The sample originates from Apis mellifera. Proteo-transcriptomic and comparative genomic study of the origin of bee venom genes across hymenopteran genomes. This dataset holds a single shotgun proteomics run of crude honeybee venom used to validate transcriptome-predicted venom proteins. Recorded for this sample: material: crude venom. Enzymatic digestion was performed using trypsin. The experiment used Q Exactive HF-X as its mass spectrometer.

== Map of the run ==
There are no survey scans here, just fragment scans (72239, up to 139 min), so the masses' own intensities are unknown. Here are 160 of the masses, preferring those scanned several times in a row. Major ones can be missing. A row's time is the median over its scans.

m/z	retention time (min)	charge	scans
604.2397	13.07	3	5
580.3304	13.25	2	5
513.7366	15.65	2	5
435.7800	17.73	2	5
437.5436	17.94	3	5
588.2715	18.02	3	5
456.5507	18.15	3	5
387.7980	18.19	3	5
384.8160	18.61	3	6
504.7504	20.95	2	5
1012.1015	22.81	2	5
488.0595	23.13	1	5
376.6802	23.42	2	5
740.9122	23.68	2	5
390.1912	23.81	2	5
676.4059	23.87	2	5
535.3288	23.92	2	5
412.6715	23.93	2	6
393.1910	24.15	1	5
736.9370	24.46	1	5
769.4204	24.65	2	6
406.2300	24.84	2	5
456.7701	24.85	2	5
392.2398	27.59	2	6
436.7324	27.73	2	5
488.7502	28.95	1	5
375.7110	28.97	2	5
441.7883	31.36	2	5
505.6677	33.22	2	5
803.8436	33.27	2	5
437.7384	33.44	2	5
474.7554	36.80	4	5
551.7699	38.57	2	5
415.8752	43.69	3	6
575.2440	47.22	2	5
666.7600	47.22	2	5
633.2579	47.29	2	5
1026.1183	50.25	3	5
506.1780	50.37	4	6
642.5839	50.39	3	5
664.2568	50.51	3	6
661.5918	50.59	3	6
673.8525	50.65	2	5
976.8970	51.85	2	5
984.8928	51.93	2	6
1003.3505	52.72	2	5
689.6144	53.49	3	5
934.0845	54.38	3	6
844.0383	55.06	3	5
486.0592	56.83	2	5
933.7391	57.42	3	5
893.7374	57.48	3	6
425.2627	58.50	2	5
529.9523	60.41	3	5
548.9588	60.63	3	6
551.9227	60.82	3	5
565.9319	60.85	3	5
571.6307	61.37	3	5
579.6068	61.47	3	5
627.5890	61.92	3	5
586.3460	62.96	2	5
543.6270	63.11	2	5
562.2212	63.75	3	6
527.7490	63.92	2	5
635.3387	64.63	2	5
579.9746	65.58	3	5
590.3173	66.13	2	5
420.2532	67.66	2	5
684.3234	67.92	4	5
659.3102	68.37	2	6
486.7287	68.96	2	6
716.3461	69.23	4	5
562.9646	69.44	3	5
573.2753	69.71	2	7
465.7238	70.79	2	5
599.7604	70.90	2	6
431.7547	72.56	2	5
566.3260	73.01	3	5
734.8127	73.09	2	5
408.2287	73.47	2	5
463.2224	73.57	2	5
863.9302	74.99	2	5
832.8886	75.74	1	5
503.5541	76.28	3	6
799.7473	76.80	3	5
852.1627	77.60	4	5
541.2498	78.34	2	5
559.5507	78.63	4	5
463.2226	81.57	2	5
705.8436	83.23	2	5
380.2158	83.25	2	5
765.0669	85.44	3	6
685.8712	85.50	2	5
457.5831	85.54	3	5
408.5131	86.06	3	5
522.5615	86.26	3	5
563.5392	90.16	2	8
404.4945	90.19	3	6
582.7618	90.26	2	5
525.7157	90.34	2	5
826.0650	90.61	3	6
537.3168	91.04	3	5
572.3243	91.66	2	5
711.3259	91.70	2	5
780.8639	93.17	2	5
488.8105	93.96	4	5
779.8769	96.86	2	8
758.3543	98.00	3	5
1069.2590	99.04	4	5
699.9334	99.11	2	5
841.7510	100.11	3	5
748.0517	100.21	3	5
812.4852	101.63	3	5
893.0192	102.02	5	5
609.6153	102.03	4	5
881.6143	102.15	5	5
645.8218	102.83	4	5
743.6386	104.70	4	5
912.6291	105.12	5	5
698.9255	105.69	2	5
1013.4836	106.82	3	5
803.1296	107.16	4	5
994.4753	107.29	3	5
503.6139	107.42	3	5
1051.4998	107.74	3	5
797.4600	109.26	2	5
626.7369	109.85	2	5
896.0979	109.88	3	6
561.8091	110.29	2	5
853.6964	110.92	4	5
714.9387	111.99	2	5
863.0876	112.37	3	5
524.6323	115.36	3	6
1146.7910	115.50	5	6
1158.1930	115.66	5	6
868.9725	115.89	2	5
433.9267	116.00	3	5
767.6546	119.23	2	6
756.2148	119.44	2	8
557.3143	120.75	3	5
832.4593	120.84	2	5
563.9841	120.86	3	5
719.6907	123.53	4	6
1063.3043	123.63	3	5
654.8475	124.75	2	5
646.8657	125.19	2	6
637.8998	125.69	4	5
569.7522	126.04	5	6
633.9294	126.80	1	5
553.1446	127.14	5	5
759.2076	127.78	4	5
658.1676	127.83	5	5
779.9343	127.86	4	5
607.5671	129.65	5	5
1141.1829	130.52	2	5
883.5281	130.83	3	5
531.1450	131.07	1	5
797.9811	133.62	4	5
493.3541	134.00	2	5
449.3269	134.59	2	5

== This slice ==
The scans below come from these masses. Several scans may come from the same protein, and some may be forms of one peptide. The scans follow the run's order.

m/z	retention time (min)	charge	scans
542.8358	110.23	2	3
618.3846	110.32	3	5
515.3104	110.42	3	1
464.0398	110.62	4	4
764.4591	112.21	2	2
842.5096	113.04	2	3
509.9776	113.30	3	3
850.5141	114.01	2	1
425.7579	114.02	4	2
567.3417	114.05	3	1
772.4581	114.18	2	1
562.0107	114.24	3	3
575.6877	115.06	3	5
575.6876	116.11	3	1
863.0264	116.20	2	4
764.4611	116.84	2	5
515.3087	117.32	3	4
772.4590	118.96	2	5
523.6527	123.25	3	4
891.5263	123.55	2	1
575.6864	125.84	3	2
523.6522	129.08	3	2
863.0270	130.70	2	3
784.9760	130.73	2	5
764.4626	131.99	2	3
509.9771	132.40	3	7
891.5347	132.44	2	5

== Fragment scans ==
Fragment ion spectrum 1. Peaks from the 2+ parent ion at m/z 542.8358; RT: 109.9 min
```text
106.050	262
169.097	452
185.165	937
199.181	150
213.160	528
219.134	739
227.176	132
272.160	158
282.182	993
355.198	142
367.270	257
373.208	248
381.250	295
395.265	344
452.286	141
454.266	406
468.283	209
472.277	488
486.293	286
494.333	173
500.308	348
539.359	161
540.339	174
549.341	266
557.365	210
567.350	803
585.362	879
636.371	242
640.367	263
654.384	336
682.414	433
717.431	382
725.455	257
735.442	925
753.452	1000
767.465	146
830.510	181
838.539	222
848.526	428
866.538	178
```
Ion assignments: y1 +S at 106.050, y2 +I at 219.134, y5 +PAL at 500.308, b2 +VL at 213.160, b5 +TTG at 472.277, b6 +L at 585.362, b7 +P at 682.414, b8 +A at 753.452, b9 +L at 866.538, b5-H2O at 454.266, b6-H2O at 567.350, b8-H2O at 735.442, b9-H2O at 848.526, a2 at 185.165, a6 at 557.365, a8 at 725.455, a9 at 838.539, PA internal at 169.097, LI-CO internal at 199.181, LI internal at 227.176, TGL internal at 272.160, LPA internal at 282.182, LTTG internal at 373.208, LPAL internal at 395.265
Match: VLTTGLPALIS
Confidence: confident

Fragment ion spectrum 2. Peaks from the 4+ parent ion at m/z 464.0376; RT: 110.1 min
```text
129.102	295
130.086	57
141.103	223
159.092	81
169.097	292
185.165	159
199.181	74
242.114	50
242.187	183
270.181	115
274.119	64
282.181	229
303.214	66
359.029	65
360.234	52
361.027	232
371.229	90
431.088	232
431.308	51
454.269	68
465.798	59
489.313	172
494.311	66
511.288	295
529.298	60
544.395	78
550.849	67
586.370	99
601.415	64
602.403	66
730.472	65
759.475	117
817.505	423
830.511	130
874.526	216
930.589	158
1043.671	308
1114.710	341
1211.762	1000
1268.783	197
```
Ion assignments: y2 +RK at 303.214, y3 +K at 431.308, y4 +I at 544.395, y5 +W at 730.472, y6 +S at 817.505, y7 +I at 930.589, y7(2+) at 465.798, y8 +L at 1043.671, y9 +A at 1114.710, y10 +P at 1211.762, b2 +[Carbamidomethyl]-VL at 270.181, b3 +T at 371.229, b5 +TG at 529.298, y1-NH3 at 130.086, b4-H2O at 454.269, b5-H2O at 511.288, a1 at 129.102, a2 at 242.187, PA-CO internal at 141.103, PA internal at 169.097, SW internal at 274.119, LPA internal at 282.181, immonium W at 159.092
Match: [Carbamidomethyl]-VLTTGLPALISWIKRK
Confidence: tentative

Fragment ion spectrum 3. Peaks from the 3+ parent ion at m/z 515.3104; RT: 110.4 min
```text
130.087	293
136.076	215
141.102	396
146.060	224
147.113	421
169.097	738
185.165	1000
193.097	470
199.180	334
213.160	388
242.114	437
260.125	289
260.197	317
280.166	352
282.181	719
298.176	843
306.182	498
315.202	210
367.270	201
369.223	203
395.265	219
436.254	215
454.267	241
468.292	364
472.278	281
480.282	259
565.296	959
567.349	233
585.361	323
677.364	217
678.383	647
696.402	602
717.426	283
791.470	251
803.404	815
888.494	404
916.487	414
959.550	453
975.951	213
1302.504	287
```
Relative to scan 1, the neutral mass is about 459.25 Da heavier. Recurring here: scan 1's b2, b5 and b6. Moved by the same mass: scan 1's y1 to 565.296 (y4 here), y2 to 678.383 (y5 here), y5 to 959.550 (y8 here).
Ion assignments: y1 +K at 147.113, y2 +I at 260.197, y4 +SW[Dioxidation] at 565.296, y5 +I at 678.383, y6 +L at 791.470, y8 +PA at 959.550, y8(2+) at 480.282, b2 +VL at 213.160, b5 +TTG at 472.278, b6 +L at 585.361, y1-NH3 at 130.087, b5-H2O at 454.267, b6-H2O at 567.349, a2 at 185.165, TTG-H2O internal at 242.114, TTG internal at 260.125, LPA internal at 282.181, LPAL internal at 395.265
Match: VLTTGLPALISW[Dioxidation]IK
Confidence: fairly confident

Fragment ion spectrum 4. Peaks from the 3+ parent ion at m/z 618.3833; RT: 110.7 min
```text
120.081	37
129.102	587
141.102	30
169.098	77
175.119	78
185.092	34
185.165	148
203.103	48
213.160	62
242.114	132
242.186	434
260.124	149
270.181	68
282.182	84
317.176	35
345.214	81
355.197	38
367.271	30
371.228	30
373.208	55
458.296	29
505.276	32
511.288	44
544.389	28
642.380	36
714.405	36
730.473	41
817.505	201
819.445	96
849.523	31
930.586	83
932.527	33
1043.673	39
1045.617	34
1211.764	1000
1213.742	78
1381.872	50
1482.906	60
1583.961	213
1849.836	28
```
Ion assignments: y4 at 544.389, y5 +W at 730.473, y6 +S at 817.505, y7 +I at 930.586, y8 +L at 1043.673, y10 +PA at 1211.764, y12 +GL at 1381.872, y13 +T at 1482.906, y14 +T at 1583.961, b2 +[Carbamidomethyl]-VL at 270.181, b3 +T at 371.228, b6 +TGL at 642.380, b5-H2O at 511.288, a1 at 129.102, a2 at 242.186, PA-CO internal at 141.102, PA internal at 169.098, TT-H2O internal at 185.092, TT internal at 203.103, TTG-H2O internal at 242.114, TTG internal at 260.124, LPA internal at 282.182, LTTG internal at 373.208
Match: [Carbamidomethyl]-VLTTGLPALISWIKRK
Confidence: leaning

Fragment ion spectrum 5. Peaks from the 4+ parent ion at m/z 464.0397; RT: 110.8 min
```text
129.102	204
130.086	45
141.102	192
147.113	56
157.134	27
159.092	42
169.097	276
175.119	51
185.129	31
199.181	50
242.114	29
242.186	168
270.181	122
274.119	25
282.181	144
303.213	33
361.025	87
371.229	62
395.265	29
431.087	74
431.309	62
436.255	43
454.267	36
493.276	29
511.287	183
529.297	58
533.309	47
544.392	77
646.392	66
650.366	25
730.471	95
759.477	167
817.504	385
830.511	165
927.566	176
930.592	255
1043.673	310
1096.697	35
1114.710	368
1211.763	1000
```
Ion assignments: y1 +K at 147.113, y2 +R at 303.213, y3 +K at 431.309, y4 +I at 544.392, y5 +W at 730.471, y6 +S at 817.504, y7 +I at 930.592, y8 +L at 1043.673, y9 +A at 1114.710, y10 +P at 1211.763, b2 +[Carbamidomethyl]-VL at 270.181, b3 +T at 371.229, b5 +TG at 529.297, y1-NH3 at 130.086, y9-H2O at 1096.697, b4-H2O at 454.267, b5-H2O at 511.287, a1 at 129.102, a2 at 242.186, PA-CO internal at 141.102, AL-CO internal at 157.134, PA internal at 169.097, AL internal at 185.129, SW internal at 274.119, LPA internal at 282.181, LPAL internal at 395.265, immonium W at 159.092
Match: [Carbamidomethyl]-VLTTGLPALISWIKRK
Confidence: leaning

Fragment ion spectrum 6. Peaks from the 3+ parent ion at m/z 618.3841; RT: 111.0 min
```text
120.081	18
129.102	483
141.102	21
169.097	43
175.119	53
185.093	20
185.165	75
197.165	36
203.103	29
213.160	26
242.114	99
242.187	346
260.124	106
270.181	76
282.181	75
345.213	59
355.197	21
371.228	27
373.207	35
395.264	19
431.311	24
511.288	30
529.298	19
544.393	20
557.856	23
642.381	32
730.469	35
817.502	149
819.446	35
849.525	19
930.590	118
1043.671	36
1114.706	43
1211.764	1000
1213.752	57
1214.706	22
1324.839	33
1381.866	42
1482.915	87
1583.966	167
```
Ion assignments: y3 +KRK at 431.311, y4 +I at 544.393, y5 +W at 730.469, y6 +S at 817.502, y7 +I at 930.590, y8 +L at 1043.671, y9 +A at 1114.706, y9(2+) at 557.856, y10 +P at 1211.764, y11 +L at 1324.839, y12 +G at 1381.866, y13 +T at 1482.915, y14 +T at 1583.966, b2 +[Carbamidomethyl]-VL at 270.181, b3 +T at 371.228, b5 +TG at 529.298, b6 +L at 642.381, b5-H2O at 511.288, a1 at 129.102, a2 at 242.187, PA-CO internal at 141.102, PA internal at 169.097, TT-H2O internal at 185.093, TT internal at 203.103, TTG-H2O internal at 242.114, TTG internal at 260.124, LPA internal at 282.181, LTTG internal at 373.207, LPAL internal at 395.264
Match: [Carbamidomethyl]-VLTTGLPALISWIKRK
Confidence: leaning

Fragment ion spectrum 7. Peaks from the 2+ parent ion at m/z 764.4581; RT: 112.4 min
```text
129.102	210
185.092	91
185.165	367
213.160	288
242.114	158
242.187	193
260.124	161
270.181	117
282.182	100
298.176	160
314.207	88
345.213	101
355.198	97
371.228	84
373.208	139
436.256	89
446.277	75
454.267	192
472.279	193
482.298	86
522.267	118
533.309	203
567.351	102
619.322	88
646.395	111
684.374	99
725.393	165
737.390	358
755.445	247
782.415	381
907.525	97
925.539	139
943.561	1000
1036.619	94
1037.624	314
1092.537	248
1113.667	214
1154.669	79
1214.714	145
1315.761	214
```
Ion assignments: y3 +WIK at 446.277, y4 +S at 533.309, y5 +I at 646.395, y8 +P[Oxidation]AL at 943.561, y10 +GL at 1113.667, y11 +T at 1214.714, y12 +T at 1315.761, b2 +VL at 213.160, b3 +T at 314.207, b5 +TG at 472.279, y1-H2O at 129.102, y2-H2O at 242.187, b5-H2O at 454.267, b6-H2O at 567.351, a2 at 185.165, P[Oxidation]A internal at 185.092, TTG-H2O internal at 242.114, TTG internal at 260.124, LP[Oxidation]A internal at 298.176, GLP[Oxidation]A internal at 355.198, LTTG internal at 373.208, P[Oxidation]ALISW internal at 684.374
Match: VLTTGLP[Oxidation]ALISWIK
Confidence: tentative

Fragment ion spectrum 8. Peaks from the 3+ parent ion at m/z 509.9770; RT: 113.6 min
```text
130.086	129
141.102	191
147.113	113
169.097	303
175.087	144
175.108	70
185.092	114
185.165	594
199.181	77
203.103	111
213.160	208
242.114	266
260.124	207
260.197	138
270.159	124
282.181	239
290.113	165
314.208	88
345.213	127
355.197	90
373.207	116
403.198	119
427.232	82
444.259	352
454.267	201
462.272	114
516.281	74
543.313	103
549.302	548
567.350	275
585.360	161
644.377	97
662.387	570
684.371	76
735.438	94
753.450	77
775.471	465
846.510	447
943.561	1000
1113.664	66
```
Compared with scan 3, this peptide measures about 16.00 Da lighter. Shared peaks include that scan's b2, b6, y1 and y2. Shifted by that mass: scan 3's y4 to 549.302, y5 to 662.387, y6 to 775.471, y8 to 943.561.
Ion assignments: y1 +K at 147.113, y2 +I at 260.197, y3 +W[Oxidation] at 462.272, y4 +S at 549.302, y5 +I at 662.387, y6 +L at 775.471, y7 +A at 846.510, y8 +P at 943.561, y10 +GL at 1113.664, b2 +VL at 213.160, b3 +T at 314.208, b6 +TGL at 585.360, b8 +PA at 753.450, y1-NH3 at 130.086, y3-H2O at 444.259, y5-H2O at 644.377, b5-H2O at 454.267, b6-H2O at 567.350, b8-H2O at 735.438, a2 at 185.165, PA-CO internal at 141.102, PA internal at 169.097, TT-CO internal at 175.108, TT-H2O internal at 185.092, TT internal at 203.103, TTG-H2O internal at 242.114, TTG internal at 260.124, LPA internal at 282.181, SW[Oxidation] internal at 290.113, LTTG internal at 373.207, ISW[Oxidation] internal at 403.198, LISW[Oxidation] internal at 516.281, PALISW[Oxidation] internal at 684.371
Match: VLTTGLPALISW[Oxidation]IK
Confidence: fairly confident

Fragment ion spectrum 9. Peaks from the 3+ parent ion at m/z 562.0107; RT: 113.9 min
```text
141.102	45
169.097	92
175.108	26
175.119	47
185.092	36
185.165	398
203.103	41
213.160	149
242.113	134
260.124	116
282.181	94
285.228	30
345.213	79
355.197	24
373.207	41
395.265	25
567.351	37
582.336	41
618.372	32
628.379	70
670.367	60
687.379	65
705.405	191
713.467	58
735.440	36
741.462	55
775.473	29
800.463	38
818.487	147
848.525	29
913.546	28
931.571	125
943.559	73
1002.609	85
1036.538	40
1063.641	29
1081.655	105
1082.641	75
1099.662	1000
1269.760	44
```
Compared with scan 8, this peptide measures about 156.10 Da heavier. The peaks in common include scan 8's b2. Moved by the same mass: that scan's y3 to 618.372 (y4 here), y4 to 705.405 (y5 here), y5 to 818.487 (y6 here), y6 to 931.571 (y7 here), y7 to 1002.609 (y8 here).
Ion assignments: y1 +R at 175.119, y4 +W[Oxidation]IK at 618.372, y5 +S at 705.405, y6 +I at 818.487, y7 +L at 931.571, y8 +A at 1002.609, y9 +P at 1099.662, y11 +GL at 1269.760, b2 +VL at 213.160, y9-H2O at 1081.655, y9-NH3 at 1082.641, b6-H2O at 567.351, b8-H2O at 735.440, b9-H2O at 848.525, a2 at 185.165, PA-CO internal at 141.102, PA internal at 169.097, TT-CO internal at 175.108, TT-H2O internal at 185.092, TT internal at 203.103, TTG-H2O internal at 242.113, TTG internal at 260.124, LPA internal at 282.181, LTTG internal at 373.207, LPAL internal at 395.265
Match: VLTTGLPALISW[Oxidation]IKR
Confidence: leaning

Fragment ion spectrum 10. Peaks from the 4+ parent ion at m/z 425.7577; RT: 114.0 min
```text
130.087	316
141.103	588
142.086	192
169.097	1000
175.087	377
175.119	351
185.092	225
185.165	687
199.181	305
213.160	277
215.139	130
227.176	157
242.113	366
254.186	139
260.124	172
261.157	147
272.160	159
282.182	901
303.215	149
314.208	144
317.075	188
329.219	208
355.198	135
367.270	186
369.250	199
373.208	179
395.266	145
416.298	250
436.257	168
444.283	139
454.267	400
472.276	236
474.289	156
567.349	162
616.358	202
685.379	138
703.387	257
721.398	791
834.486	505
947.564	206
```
Compared with scan 3, the neutral mass is about 156.09 Da heavier. Recurring here: that scan's b2 and b5. Shifted by that mass: that scan's y2 to 416.298 (y3 here), y4 to 721.398 (y5 here), y5 to 834.486 (y6 here), y6 to 947.564 (y7 here).
Ion assignments: y1 +R at 175.119, y2 +K at 303.215, y3 +I at 416.298, y5 +SW[Dioxidation] at 721.398, y6 +I at 834.486, y7 +L at 947.564, y7(2+) at 474.289, b2 +VL at 213.160, b3 +T at 314.208, b5 +TG at 472.276, y4-H2O at 616.358, y5-H2O at 703.387, b5-H2O at 454.267, b6-H2O at 567.349, a2 at 185.165, a5 at 444.283, TTG-H2O internal at 242.113, TTG internal at 260.124, TGL internal at 272.160, LPA internal at 282.182, LTTG internal at 373.208, LPAL internal at 395.266
Match: VLTTGLPALISW[Dioxidation]IKR
Confidence: fairly confident

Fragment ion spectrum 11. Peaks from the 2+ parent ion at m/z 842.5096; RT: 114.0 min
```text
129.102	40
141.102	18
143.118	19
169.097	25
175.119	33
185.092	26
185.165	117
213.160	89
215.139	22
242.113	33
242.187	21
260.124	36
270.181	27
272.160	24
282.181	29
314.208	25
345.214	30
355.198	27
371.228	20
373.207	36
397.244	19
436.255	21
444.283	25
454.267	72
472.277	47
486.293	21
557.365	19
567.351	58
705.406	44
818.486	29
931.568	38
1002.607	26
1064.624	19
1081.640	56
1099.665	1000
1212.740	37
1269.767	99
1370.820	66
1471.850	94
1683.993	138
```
Relative to scan 8, the neutral mass is about 156.10 Da heavier. Recurring here: that scan's b2 and b3. Shifted by that mass: that scan's y4 to 705.406 (y5 here), y5 to 818.486 (y6 here), y6 to 931.568 (y7 here), y7 to 1002.607 (y8 here), y8 to 1099.665 (y9 here).
Ion assignments: y1 +R at 175.119, y5 at 705.406, y6 +I at 818.486, y7 +L at 931.568, y8 +A at 1002.607, y9 +P at 1099.665, y10 +L at 1212.740, y11 +G at 1269.767, y12 +T at 1370.820, y13 +T at 1471.850, b2 +VL at 213.160, b3 +T at 314.208, b5 +TG at 472.277, b4-H2O at 397.244, b5-H2O at 454.267, b6-H2O at 567.351, a2 at 185.165, a5 at 444.283, PA-CO internal at 141.102, PA internal at 169.097, LT internal at 215.139, TTG-H2O internal at 242.113, IK internal at 242.187, TTG internal at 260.124, TGL internal at 272.160, LPA internal at 282.181, LTTG internal at 373.207
Match: VLTTGLPALISW[Oxidation]IKR
Confidence: leaning

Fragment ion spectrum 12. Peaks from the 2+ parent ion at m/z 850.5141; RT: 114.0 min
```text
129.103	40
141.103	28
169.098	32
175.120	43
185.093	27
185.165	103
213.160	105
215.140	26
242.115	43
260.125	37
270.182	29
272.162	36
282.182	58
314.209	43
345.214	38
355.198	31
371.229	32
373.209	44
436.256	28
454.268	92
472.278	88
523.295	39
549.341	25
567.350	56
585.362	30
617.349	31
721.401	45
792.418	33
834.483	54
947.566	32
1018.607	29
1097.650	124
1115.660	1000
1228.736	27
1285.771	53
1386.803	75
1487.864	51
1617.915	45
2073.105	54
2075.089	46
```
Same neutral mass as scan 10, at another charge and at about the same time. The peaks in common include that scan's b2, b3, b5, y1, y5, y6 and y7.
Ion assignments: y1 +R at 175.120, y5 at 721.401, y6 +I at 834.483, y7 +L at 947.566, y8 +A at 1018.607, y9 +P at 1115.660, y10 +L at 1228.736, y11 +G at 1285.771, y12 +T at 1386.803, y13 +T at 1487.864, b2 +VL at 213.160, b3 +T at 314.209, b5 +TG at 472.278, b6 +L at 585.362, y4-NH3 at 617.349, y9-H2O at 1097.650, b5-H2O at 454.268, b6-H2O at 567.350, a2 at 185.165, PA-CO internal at 141.103, PA internal at 169.098, LT internal at 215.140, TTG-H2O internal at 242.115, TTG internal at 260.125, TGL internal at 272.162, LPA internal at 282.182, LTTG internal at 373.209
Match: VLTTGLPALISW[Dioxidation]IKR
Confidence: leaning

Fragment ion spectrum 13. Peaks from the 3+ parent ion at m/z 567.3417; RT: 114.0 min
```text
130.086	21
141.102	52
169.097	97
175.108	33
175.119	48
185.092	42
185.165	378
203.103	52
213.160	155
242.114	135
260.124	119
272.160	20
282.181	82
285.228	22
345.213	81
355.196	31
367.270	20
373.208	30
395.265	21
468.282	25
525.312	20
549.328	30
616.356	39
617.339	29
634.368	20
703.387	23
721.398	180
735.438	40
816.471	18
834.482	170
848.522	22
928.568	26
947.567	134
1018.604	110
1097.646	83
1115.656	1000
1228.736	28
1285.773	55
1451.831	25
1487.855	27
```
The same neutral mass as scan 10, in a different charge state and at about the same time. The peaks in common include that scan's b2, y1, y5, y6 and y7.
Ion assignments: y1 +R at 175.119, y4 +W[Dioxidation]IK at 634.368, y5 +S at 721.398, y6 +I at 834.482, y7 +L at 947.567, y8 +A at 1018.604, y9 +P at 1115.656, y10 +L at 1228.736, y11 +G at 1285.773, y13 +TT at 1487.855, b2 +VL at 213.160, y4-H2O at 616.356, y4-NH3 at 617.339, y5-H2O at 703.387, y6-H2O at 816.471, y9-H2O at 1097.646, y9-H2O(2+) at 549.328, b8-H2O at 735.438, b9-H2O at 848.522, a2 at 185.165, PA-CO internal at 141.102, PA internal at 169.097, TT-CO internal at 175.108, TT-H2O internal at 185.092, TT internal at 203.103, TTG-H2O internal at 242.114, TTG internal at 260.124, TGL internal at 272.160, LPA internal at 282.181, LTTG internal at 373.208, LPAL internal at 395.265
Match: VLTTGLPALISW[Dioxidation]IKR
Confidence: leaning

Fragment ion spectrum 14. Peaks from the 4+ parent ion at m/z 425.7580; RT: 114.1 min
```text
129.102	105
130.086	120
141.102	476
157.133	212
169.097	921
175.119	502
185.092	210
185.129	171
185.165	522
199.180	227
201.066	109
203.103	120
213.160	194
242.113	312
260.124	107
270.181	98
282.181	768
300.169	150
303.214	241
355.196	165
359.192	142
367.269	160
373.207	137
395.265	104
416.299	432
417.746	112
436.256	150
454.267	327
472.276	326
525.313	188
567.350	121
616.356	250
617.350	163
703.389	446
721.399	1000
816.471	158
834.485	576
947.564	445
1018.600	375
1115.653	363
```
The same precursor as scan 10 and at about the same time. The peaks in common include that scan's b2, b5, y1, y2, y3, y5, y6 and y7.
Ion assignments: y1 +R at 175.119, y2 +K at 303.214, y3 +I at 416.299, y5 +SW[Dioxidation] at 721.399, y6 +I at 834.485, y6(2+) at 417.746, y7 +L at 947.564, y8 +A at 1018.600, y9 +P at 1115.653, b2 +VL at 213.160, b5 +TTG at 472.276, y4-H2O at 616.356, y4-NH3 at 617.350, y5-H2O at 703.389, y6-H2O at 816.471, b5-H2O at 454.267, b6-H2O at 567.350, a2 at 185.165, PA-CO internal at 141.102, AL-CO internal at 157.133, PA internal at 169.097, TT-H2O internal at 185.092, AL internal at 185.129, TT internal at 203.103, TTG-H2O internal at 242.113, TTG internal at 260.124, LPA internal at 282.181, LTTG internal at 373.207, LPAL internal at 395.265
Match: VLTTGLPALISW[Dioxidation]IKR
Confidence: fairly confident

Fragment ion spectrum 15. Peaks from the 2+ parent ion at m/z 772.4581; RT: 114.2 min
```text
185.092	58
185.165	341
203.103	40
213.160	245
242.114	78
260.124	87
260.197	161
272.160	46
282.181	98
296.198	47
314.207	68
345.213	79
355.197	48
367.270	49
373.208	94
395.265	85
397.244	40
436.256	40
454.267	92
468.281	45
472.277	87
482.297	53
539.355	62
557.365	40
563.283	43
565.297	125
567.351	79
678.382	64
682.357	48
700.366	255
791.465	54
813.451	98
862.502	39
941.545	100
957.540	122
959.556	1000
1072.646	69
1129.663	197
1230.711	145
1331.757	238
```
The same neutral mass as scan 3, in a different charge state, but 4 min later. Recurring here: that scan's b2, b5, y2, y4, y5, y6 and y8.
Ion assignments: y2 +IK at 260.197, y4 +SW[Dioxidation] at 565.297, y5 +I at 678.382, y6 +L at 791.465, y7 +A at 862.502, y8 +P at 959.556, y9 +L at 1072.646, y10 +G at 1129.663, y11 +T at 1230.711, y12 +T at 1331.757, b2 +VL at 213.160, b3 +T at 314.207, b5 +TG at 472.277, y8-H2O at 941.545, b3-H2O at 296.198, b4-H2O at 397.244, b5-H2O at 454.267, b6-H2O at 567.351, a2 at 185.165, TT-H2O internal at 185.092, TT internal at 203.103, TTG-H2O internal at 242.114, TTG internal at 260.124, TGL internal at 272.160, LPA internal at 282.181, LTTG internal at 373.208, LPAL internal at 395.265, PALIS internal at 482.297, PALISW[Dioxidation] internal at 700.366
Match: VLTTGLPALISW[Dioxidation]IK
Confidence: fairly confident

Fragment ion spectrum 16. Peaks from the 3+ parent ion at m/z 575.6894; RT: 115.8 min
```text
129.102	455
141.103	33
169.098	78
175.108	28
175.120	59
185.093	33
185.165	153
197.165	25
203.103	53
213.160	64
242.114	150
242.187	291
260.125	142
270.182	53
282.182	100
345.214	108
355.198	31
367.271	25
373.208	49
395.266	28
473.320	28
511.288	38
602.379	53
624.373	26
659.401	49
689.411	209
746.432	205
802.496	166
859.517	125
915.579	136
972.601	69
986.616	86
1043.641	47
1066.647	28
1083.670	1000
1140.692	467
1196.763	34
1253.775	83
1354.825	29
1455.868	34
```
Ion assignments: y1 +R at 175.120, y4 +WIK at 602.379, y5 +S at 689.411, y6 +I at 802.496, y7 +L at 915.579, y8 +A at 986.616, y9 +P at 1083.670, y10 +L at 1196.763, y11 +G at 1253.775, y12 +T at 1354.825, y13 +T at 1455.868, b2 +[Carbamidomethyl]-VL at 270.182, y9-NH3 at 1066.647, b5-H2O at 511.288, b6-H2O at 624.373, a1 at 129.102, a2 at 242.187, PA-CO internal at 141.103, PA internal at 169.098, TT-CO internal at 175.108, TT-H2O internal at 185.093, TT internal at 203.103, TTG-H2O internal at 242.114, TTG internal at 260.125, LPA internal at 282.182, LTTG internal at 373.208, LPAL internal at 395.266
Match: [Carbamidomethyl]-VLTTGLPALISWIKR
Confidence: doubtful

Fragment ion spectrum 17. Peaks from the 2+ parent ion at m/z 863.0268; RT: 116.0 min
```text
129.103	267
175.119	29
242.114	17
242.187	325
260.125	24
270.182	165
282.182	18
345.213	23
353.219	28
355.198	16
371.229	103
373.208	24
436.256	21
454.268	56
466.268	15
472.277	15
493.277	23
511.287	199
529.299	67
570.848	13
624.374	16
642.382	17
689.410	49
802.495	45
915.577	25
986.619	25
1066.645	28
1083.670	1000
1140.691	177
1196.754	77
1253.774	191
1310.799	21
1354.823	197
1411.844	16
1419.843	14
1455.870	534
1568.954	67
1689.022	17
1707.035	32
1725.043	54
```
Ion assignments: y1 +R at 175.119, y5 at 689.410, y6 +I at 802.495, y7 +L at 915.577, y8 +A at 986.619, y9 +P at 1083.670, y10 +L at 1196.754, y11 +G at 1253.774, y12 +T at 1354.823, y13 +T at 1455.870, y14 +L at 1568.954, b2 +[Carbamidomethyl]-VL at 270.182, b3 +T at 371.229, b4 +T at 472.277, b5 +G at 529.299, b6 +L at 642.382, y9-NH3 at 1066.645, b3-H2O at 353.219, b4-H2O at 454.268, b5-H2O at 511.287, b6-H2O at 624.374, a1 at 129.103, a2 at 242.187, precursor at 1725.043, TTG-H2O internal at 242.114, TTG internal at 260.125, LPA internal at 282.182, LTTG internal at 373.208
Match: [Carbamidomethyl]-VLTTGLPALISWIKR
Confidence: leaning

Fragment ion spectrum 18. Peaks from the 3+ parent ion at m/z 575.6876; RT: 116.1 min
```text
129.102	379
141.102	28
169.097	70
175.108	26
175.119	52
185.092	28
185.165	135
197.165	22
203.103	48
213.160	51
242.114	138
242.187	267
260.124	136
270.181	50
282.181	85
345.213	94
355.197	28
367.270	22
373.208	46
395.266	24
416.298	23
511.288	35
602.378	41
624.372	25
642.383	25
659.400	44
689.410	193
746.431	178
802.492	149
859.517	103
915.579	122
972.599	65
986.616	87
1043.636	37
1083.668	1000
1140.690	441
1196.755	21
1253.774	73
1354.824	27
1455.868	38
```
Ion assignments: y1 +R at 175.119, y3 +IK at 416.298, y4 +W at 602.378, y5 +S at 689.410, y5(2+) at 345.213, y6 +I at 802.492, y7 +L at 915.579, y8 +A at 986.616, y9 +P at 1083.668, y10 +L at 1196.755, y11 +G at 1253.774, y12 +T at 1354.824, y13 +T at 1455.868, b2 +[Carbamidomethyl]-VL at 270.181, b6 at 642.383, b5-H2O at 511.288, b6-H2O at 624.372, a1 at 129.102, a2 at 242.187, PA-CO internal at 141.102, PA internal at 169.097, TT-CO internal at 175.108, TT-H2O internal at 185.092, TT internal at 203.103, TTG-H2O internal at 242.114, TTG internal at 260.124, LPA internal at 282.181, LTTG internal at 373.208, LPAL internal at 395.266
Match: [Carbamidomethyl]-VLTTGLPALISWIKR
Confidence: leaning

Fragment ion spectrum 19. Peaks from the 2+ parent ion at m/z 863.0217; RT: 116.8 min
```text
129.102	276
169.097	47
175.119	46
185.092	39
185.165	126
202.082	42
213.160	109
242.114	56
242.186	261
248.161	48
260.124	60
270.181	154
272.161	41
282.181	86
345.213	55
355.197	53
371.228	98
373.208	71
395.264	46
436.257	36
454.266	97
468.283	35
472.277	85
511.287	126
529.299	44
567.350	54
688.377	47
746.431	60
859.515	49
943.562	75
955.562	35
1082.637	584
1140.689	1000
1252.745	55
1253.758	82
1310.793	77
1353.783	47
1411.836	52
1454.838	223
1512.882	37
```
Ion assignments: y1 +R at 175.119, y5 at 746.431, y6 +I at 859.515, y9 +PAL at 1140.689, y11 +GL at 1310.793, y12 +T at 1411.836, y13 +T at 1512.882, b2 +VL at 213.160, b5 +TTG at 472.277, b5-H2O at 454.266, b6-H2O at 567.350, a2 at 185.165, PA internal at 169.097, TTG-H2O internal at 242.114, TTG internal at 260.124, TGL internal at 272.161, LPA internal at 282.181, LTTG internal at 373.208, LPAL internal at 395.264
Match: VLTTGLPALISWIK[Carbamidomethyl]R
Confidence: doubtful

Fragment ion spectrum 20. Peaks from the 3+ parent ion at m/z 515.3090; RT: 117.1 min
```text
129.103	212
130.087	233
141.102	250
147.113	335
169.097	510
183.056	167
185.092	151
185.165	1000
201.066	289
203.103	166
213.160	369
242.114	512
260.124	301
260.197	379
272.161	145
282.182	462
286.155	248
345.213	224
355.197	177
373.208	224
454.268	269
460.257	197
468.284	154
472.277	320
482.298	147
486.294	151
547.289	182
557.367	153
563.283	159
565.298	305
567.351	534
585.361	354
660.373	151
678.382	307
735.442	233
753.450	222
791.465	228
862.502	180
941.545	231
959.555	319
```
Same neutral mass as scan 15, at another charge, but 3 min later. Recurring here: scan 15's b2, b5, y2, y4, y5, y6, y7 and y8.
Ion assignments: y1 +K at 147.113, y2 +I at 260.197, y4 +SW[Dioxidation] at 565.298, y5 +I at 678.382, y6 +L at 791.465, y7 +A at 862.502, y8 +P at 959.555, b2 +VL at 213.160, b5 +TTG at 472.277, b6 +L at 585.361, b8 +PA at 753.450, y1-H2O at 129.103, y1-NH3 at 130.087, y3-H2O at 460.257, y4-H2O at 547.289, y5-H2O at 660.373, y8-H2O at 941.545, b5-H2O at 454.268, b6-H2O at 567.351, b8-H2O at 735.442, a2 at 185.165, a6 at 557.367, PA-CO internal at 141.102, PA internal at 169.097, TT-H2O internal at 185.092, TT internal at 203.103, TTG-H2O internal at 242.114, TTG internal at 260.124, TGL internal at 272.161, LPA internal at 282.182, LTTG internal at 373.208, PALIS internal at 482.298
Match: VLTTGLPALISW[Dioxidation]IK
Confidence: fairly confident

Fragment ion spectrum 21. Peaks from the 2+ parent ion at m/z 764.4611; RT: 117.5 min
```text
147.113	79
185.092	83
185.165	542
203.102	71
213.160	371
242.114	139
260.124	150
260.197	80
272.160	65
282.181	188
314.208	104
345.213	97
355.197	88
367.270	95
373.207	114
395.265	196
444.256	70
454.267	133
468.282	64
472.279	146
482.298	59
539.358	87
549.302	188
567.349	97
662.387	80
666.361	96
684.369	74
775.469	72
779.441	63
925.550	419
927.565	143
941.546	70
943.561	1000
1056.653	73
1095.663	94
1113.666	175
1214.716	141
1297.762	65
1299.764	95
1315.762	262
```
The same neutral mass as scan 8, at another charge, but 4 min later. The peaks in common include scan 8's b3, y1, y2, y4, y5, y6, y8 and y10.
Ion assignments: y1 +K at 147.113, y2 +I at 260.197, y4 +SW[Oxidation] at 549.302, y5 +I at 662.387, y6 +L at 775.469, y8 +PA at 943.561, y9 +L at 1056.653, y10 +G at 1113.666, y11 +T at 1214.716, y12 +T at 1315.762, b2 +VL at 213.160, b3 +T at 314.208, b5 +TG at 472.279, y8-H2O at 925.550, y10-H2O at 1095.663, y12-H2O at 1297.762, b5-H2O at 454.267, b6-H2O at 567.349, a2 at 185.165, TT-H2O internal at 185.092, TT internal at 203.102, TTG-H2O internal at 242.114, TTG internal at 260.124, TGL internal at 272.160, LPA internal at 282.181, LTTG internal at 373.207, LPAL internal at 395.265, PALIS internal at 482.298, PALISW[Oxidation] internal at 684.369
Match: VLTTGLPALISW[Oxidation]IK
Confidence: leaning

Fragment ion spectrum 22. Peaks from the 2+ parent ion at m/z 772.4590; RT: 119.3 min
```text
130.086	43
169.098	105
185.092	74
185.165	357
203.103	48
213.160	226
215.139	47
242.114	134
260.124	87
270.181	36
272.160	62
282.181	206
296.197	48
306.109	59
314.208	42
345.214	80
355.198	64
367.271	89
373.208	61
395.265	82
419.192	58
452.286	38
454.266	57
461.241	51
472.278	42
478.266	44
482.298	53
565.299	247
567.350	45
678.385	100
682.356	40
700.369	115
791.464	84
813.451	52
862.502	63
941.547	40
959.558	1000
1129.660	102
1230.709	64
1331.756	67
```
Same neutral mass as scan 20, at another charge, but 2 min later. The peaks in common include that scan's b2, b5, y4, y5, y6, y7 and y8.
Ion assignments: y3 +W[Dioxidation]IK at 478.266, y4 +S at 565.299, y5 +I at 678.385, y6 +L at 791.464, y7 +A at 862.502, y8 +P at 959.558, y10 +GL at 1129.660, y11 +T at 1230.709, y12 +T at 1331.756, b2 +VL at 213.160, b3 +T at 314.208, b5 +TG at 472.278, y1-NH3 at 130.086, y3-NH3 at 461.241, y8-H2O at 941.547, b3-H2O at 296.197, b5-H2O at 454.266, b6-H2O at 567.350, a2 at 185.165, PA internal at 169.098, TT-H2O internal at 185.092, TT internal at 203.103, LT internal at 215.139, TTG-H2O internal at 242.114, TTG internal at 260.124, TGL internal at 272.160, LPA internal at 282.181, SW[Dioxidation] internal at 306.109, LTTG internal at 373.208, LPAL internal at 395.265, ISW[Dioxidation] internal at 419.192, PALIS internal at 482.298, PALISW[Dioxidation] internal at 700.369
Match: VLTTGLPALISW[Dioxidation]IK
Confidence: fairly confident

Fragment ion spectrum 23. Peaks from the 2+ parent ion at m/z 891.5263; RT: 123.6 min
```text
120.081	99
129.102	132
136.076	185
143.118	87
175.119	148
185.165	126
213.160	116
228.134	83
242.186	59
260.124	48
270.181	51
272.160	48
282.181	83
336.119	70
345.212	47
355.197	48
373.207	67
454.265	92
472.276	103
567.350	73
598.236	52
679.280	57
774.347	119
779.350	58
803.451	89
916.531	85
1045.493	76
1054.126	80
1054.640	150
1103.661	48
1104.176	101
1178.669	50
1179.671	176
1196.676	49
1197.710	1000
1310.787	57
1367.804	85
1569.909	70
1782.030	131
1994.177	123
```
Relative to scan 14, this peptide measures about 82.04 Da heavier. Shared peaks include that scan's b2, b5 and y1. Shifted by that mass: scan 14's y5 to 803.451, y6 to 916.531, y9 to 1197.710.
Ion assignments: y1 +R at 175.119, y5 at 803.451, y6 +I at 916.531, y9 +PAL at 1197.710, y10 +L at 1310.787, y11 +G at 1367.804, y13 +TT at 1569.909, b2 +VL at 213.160, b5 +TTG at 472.276, y9-H2O at 1179.671, b5-H2O at 454.265, b6-H2O at 567.350, a2 at 185.165, TTG internal at 260.124, TGL internal at 272.160, LPA internal at 282.181, LTTG internal at 373.207
Match: VLTTGLPALISWIK[Glutaryl]R
Confidence: fairly confident

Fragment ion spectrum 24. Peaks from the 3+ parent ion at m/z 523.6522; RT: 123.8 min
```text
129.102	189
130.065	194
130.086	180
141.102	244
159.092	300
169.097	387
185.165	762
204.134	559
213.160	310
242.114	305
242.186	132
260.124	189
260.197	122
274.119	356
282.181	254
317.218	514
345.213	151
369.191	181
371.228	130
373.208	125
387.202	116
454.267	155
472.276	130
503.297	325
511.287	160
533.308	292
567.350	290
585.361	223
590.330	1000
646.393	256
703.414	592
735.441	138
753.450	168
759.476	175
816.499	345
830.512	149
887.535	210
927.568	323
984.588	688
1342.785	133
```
Ion assignments: none
Match: unidentified

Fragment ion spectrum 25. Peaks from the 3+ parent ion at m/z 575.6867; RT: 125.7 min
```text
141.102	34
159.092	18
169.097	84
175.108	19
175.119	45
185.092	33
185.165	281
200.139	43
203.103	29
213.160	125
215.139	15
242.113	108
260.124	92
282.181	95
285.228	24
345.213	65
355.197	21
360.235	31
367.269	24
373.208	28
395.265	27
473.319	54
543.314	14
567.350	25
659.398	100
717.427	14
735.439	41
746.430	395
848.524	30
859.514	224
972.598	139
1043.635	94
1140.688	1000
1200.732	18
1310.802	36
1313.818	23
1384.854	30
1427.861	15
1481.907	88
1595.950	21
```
Against scan 14, the neutral mass is about 25.04 Da heavier. Recurring here: that scan's b2 and y1. Shifted by that mass: scan 14's y5 to 746.430, y6 to 859.514, y7 to 972.598, y8 to 1043.635, y9 to 1140.688.
Ion assignments: y1 +R at 175.119, y2 +K[Carbamidomethyl] at 360.235, y3 +I at 473.319, y4 +W at 659.398, y5 +S at 746.430, y6 +I at 859.514, y7 +L at 972.598, y8 +A at 1043.635, y9 +P at 1140.688, y11 +GL at 1310.802, b2 +VL at 213.160, b6-H2O at 567.350, b8-H2O at 735.439, b9-H2O at 848.524, a2 at 185.165, PA-CO internal at 141.102, PA internal at 169.097, TT-CO internal at 175.108, TT-H2O internal at 185.092, TT internal at 203.103, LT internal at 215.139, TTG-H2O internal at 242.113, TTG internal at 260.124, LPA internal at 282.181, LTTG internal at 373.208, LPAL internal at 395.265, immonium W at 159.092
Match: VLTTGLPALISWIK[Carbamidomethyl]R
Confidence: fairly confident

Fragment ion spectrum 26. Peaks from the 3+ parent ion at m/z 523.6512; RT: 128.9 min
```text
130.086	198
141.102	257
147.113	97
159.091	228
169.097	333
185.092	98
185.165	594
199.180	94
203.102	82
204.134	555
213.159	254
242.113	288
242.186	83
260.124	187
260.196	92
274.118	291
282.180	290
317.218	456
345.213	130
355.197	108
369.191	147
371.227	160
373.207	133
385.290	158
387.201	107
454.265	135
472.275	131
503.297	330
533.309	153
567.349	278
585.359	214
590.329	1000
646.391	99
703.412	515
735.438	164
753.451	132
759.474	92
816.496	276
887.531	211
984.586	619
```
Ion assignments: none
Match: unknown

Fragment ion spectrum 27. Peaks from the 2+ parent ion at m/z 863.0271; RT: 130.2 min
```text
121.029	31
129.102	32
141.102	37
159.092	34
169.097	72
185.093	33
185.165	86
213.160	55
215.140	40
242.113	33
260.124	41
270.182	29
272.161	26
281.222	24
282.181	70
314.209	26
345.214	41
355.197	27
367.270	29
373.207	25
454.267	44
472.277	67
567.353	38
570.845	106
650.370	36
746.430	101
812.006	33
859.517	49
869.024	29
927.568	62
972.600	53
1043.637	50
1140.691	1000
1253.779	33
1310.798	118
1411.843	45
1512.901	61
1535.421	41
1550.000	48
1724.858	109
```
The same neutral mass as scan 25, at another charge, but 5 min later. Shared peaks include scan 25's b2, y5, y6, y7, y8, y9 and y11.
Ion assignments: y5 at 746.430, y6 +I at 859.517, y7 +L at 972.600, y8 +A at 1043.637, y9 +P at 1140.691, y9(2+) at 570.845, y10 +L at 1253.779, y11 +G at 1310.798, y12 +T at 1411.843, y13 +T at 1512.901, b2 +VL at 213.160, b3 +T at 314.209, b5 +TG at 472.277, b5-H2O at 454.267, b6-H2O at 567.353, a2 at 185.165, PA-CO internal at 141.102, PA internal at 169.097, LT internal at 215.140, TTG-H2O internal at 242.113, TTG internal at 260.124, TGL internal at 272.161, LPA internal at 282.181, LTTG internal at 373.207, immonium W at 159.092
Match: VLTTGLPALISWIK[Carbamidomethyl]R
Confidence: leaning

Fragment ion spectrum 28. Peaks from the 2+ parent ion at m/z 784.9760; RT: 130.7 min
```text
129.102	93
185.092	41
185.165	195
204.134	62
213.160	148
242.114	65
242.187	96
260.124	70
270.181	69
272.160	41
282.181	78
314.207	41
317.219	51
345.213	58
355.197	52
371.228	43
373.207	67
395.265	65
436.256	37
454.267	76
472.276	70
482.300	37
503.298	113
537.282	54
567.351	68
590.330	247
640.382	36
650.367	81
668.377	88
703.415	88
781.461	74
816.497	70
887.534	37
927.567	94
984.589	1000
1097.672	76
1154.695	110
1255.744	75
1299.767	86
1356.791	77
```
Ion assignments: none
Match: no peptide assigned

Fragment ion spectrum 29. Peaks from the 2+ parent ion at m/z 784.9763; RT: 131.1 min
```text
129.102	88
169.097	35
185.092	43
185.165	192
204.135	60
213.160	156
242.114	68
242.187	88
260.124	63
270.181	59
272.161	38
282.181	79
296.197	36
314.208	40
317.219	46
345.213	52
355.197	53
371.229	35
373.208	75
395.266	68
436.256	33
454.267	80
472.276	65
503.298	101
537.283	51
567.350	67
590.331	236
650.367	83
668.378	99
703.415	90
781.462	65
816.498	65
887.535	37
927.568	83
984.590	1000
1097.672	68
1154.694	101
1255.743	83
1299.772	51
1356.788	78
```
Ion assignments: none
Match: unidentified

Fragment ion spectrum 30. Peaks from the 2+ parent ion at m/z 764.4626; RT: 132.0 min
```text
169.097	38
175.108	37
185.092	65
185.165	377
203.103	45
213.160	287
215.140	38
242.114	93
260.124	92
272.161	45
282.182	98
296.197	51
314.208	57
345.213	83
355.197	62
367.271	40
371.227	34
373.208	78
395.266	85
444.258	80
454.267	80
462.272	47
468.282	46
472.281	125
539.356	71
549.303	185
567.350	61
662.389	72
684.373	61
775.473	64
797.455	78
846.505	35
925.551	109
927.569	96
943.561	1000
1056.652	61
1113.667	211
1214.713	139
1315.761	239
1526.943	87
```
Same neutral mass as scan 8, at another charge, but 18 min later. Recurring here: that scan's b3, y3, y4, y5, y6, y7, y8 and y10.
Ion assignments: y3 +W[Oxidation]IK at 462.272, y4 +S at 549.303, y5 +I at 662.389, y6 +L at 775.473, y7 +A at 846.505, y8 +P at 943.561, y9 +L at 1056.652, y10 +G at 1113.667, y11 +T at 1214.713, y12 +T at 1315.761, b2 +VL at 213.160, b3 +T at 314.208, b5 +TG at 472.281, y3-H2O at 444.258, y8-H2O at 925.551, b3-H2O at 296.197, b5-H2O at 454.267, b6-H2O at 567.350, a2 at 185.165, PA internal at 169.097, TT-CO internal at 175.108, TT-H2O internal at 185.092, TT internal at 203.103, LT internal at 215.140, TTG-H2O internal at 242.114, TTG internal at 260.124, TGL internal at 272.161, LPA internal at 282.182, LTTG internal at 373.208, LPAL internal at 395.266, PALISW[Oxidation] internal at 684.373
Match: VLTTGLPALISW[Oxidation]IK
Confidence: leaning

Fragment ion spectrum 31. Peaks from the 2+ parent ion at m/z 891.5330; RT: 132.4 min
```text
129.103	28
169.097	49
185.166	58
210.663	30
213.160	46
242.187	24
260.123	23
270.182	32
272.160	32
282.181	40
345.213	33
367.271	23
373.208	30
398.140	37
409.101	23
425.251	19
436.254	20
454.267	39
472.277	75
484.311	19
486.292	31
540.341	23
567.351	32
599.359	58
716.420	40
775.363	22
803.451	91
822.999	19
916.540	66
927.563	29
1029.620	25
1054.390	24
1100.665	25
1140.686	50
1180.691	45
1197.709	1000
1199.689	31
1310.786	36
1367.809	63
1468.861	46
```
The same precursor as scan 23, but 9 min later. Shared peaks include that scan's b2, b5, y5, y6, y9, y10 and y11.
Ion assignments: y4 at 716.420, y5 +S at 803.451, y6 +I at 916.540, y7 +L at 1029.620, y8 +A at 1100.665, y9 +P at 1197.709, y9(2+) at 599.359, y10 +L at 1310.786, y11 +G at 1367.809, y12 +T at 1468.861, b2 +VL at 213.160, b5 +TTG at 472.277, y9-NH3 at 1180.691, b5-H2O at 454.267, b6-H2O at 567.351, a2 at 185.166, PA internal at 169.097, LPA internal at 282.181
Match: VLTTGLPALISWIK[Glutaryl]R
Confidence: fairly confident

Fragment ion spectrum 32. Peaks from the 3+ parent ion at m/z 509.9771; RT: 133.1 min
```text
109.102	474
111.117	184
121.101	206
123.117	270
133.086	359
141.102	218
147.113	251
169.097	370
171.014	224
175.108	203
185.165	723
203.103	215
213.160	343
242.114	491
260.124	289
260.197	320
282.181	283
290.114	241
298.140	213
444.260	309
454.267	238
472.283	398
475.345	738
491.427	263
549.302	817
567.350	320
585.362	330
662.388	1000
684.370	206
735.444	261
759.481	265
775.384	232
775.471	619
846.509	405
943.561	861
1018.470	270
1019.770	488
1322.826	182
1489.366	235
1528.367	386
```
The same precursor as scan 8, but 19 min later. Recurring here: that scan's b6, y1, y2, y4, y5, y6, y7 and y8.
Ion assignments: y1 +K at 147.113, y2 +I at 260.197, y4 +SW[Oxidation] at 549.302, y5 +I at 662.388, y6 +L at 775.471, y7 +A at 846.509, y8 +P at 943.561, b2 +VL at 213.160, b6 at 585.362, y3-H2O at 444.260, b5-H2O at 454.267, b6-H2O at 567.350, b8-H2O at 735.444, a2 at 185.165, PA-CO internal at 141.102, PA internal at 169.097, TT-CO internal at 175.108, TT internal at 203.103, TTG-H2O internal at 242.114, TTG internal at 260.124, LPA internal at 282.181, SW[Oxidation] internal at 290.114, PALISW[Oxidation] internal at 684.370
Match: VLTTGLPALISW[Oxidation]IK
Confidence: leaning

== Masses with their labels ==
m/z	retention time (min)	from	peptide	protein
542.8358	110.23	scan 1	VLTTGLPALIS	MELT
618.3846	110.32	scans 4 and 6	[Carbamidomethyl]-VLTTGLPALISWIKRK (uncertain)	MELT, if the peptide is right
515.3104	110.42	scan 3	VLTTGLPALISW[Dioxidation]IK	MELT
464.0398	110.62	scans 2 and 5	[Carbamidomethyl]-VLTTGLPALISWIKRK (uncertain)	MELT, if the peptide is right
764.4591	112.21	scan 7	VLTTGLP[Oxidation]ALISWIK (only a guess)	MELT, if the peptide is right
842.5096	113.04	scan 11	VLTTGLPALISW[Oxidation]IKR (uncertain)	MELT, if the peptide is right
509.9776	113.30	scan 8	VLTTGLPALISW[Oxidation]IK	MELT
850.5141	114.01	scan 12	VLTTGLPALISW[Dioxidation]IKR (uncertain)	MELT, if the peptide is right
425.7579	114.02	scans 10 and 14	VLTTGLPALISW[Dioxidation]IKR	MELT
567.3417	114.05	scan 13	VLTTGLPALISW[Dioxidation]IKR (uncertain)	MELT, if the peptide is right
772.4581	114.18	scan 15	VLTTGLPALISW[Dioxidation]IK	MELT
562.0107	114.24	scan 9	VLTTGLPALISW[Oxidation]IKR (uncertain)	MELT, if the peptide is right
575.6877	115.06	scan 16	[Carbamidomethyl]-VLTTGLPALISWIKR (only a guess)	MELT, if the peptide is right
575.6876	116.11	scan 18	[Carbamidomethyl]-VLTTGLPALISWIKR (uncertain)	MELT, if the peptide is right
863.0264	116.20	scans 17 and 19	[Carbamidomethyl]-VLTTGLPALISWIKR (uncertain)	MELT, if the peptide is right
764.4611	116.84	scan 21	VLTTGLPALISW[Oxidation]IK (uncertain)	MELT, if the peptide is right
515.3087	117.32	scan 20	VLTTGLPALISW[Dioxidation]IK	MELT
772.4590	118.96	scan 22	VLTTGLPALISW[Dioxidation]IK	MELT
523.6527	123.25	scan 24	unknown	-
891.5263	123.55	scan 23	VLTTGLPALISWIK[Glutaryl]R	MELT
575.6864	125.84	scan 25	VLTTGLPALISWIK[Carbamidomethyl]R	MELT
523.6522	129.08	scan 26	unknown	-
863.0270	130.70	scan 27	VLTTGLPALISWIK[Carbamidomethyl]R (uncertain)	MELT, if the peptide is right
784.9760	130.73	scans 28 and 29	unknown	-
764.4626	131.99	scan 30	VLTTGLPALISW[Oxidation]IK (uncertain)	MELT, if the peptide is right
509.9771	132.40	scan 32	VLTTGLPALISW[Oxidation]IK (uncertain)	MELT, if the peptide is right
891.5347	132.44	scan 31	VLTTGLPALISWIK[Glutaryl]R	MELT

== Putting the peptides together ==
- Scans 1, 3, 8, 10, 14, 15, 20, 22, 23, 25 and 31: 3 peptides of Melittin (MELT, P01501). These scans cover residues 51-65 of its 70 residues. Scans 2, 4, 5, 6, 7, 9, 11, 12, 13, 16, 17, 18, 19, 21, 27, 30 and 32 may belong here too.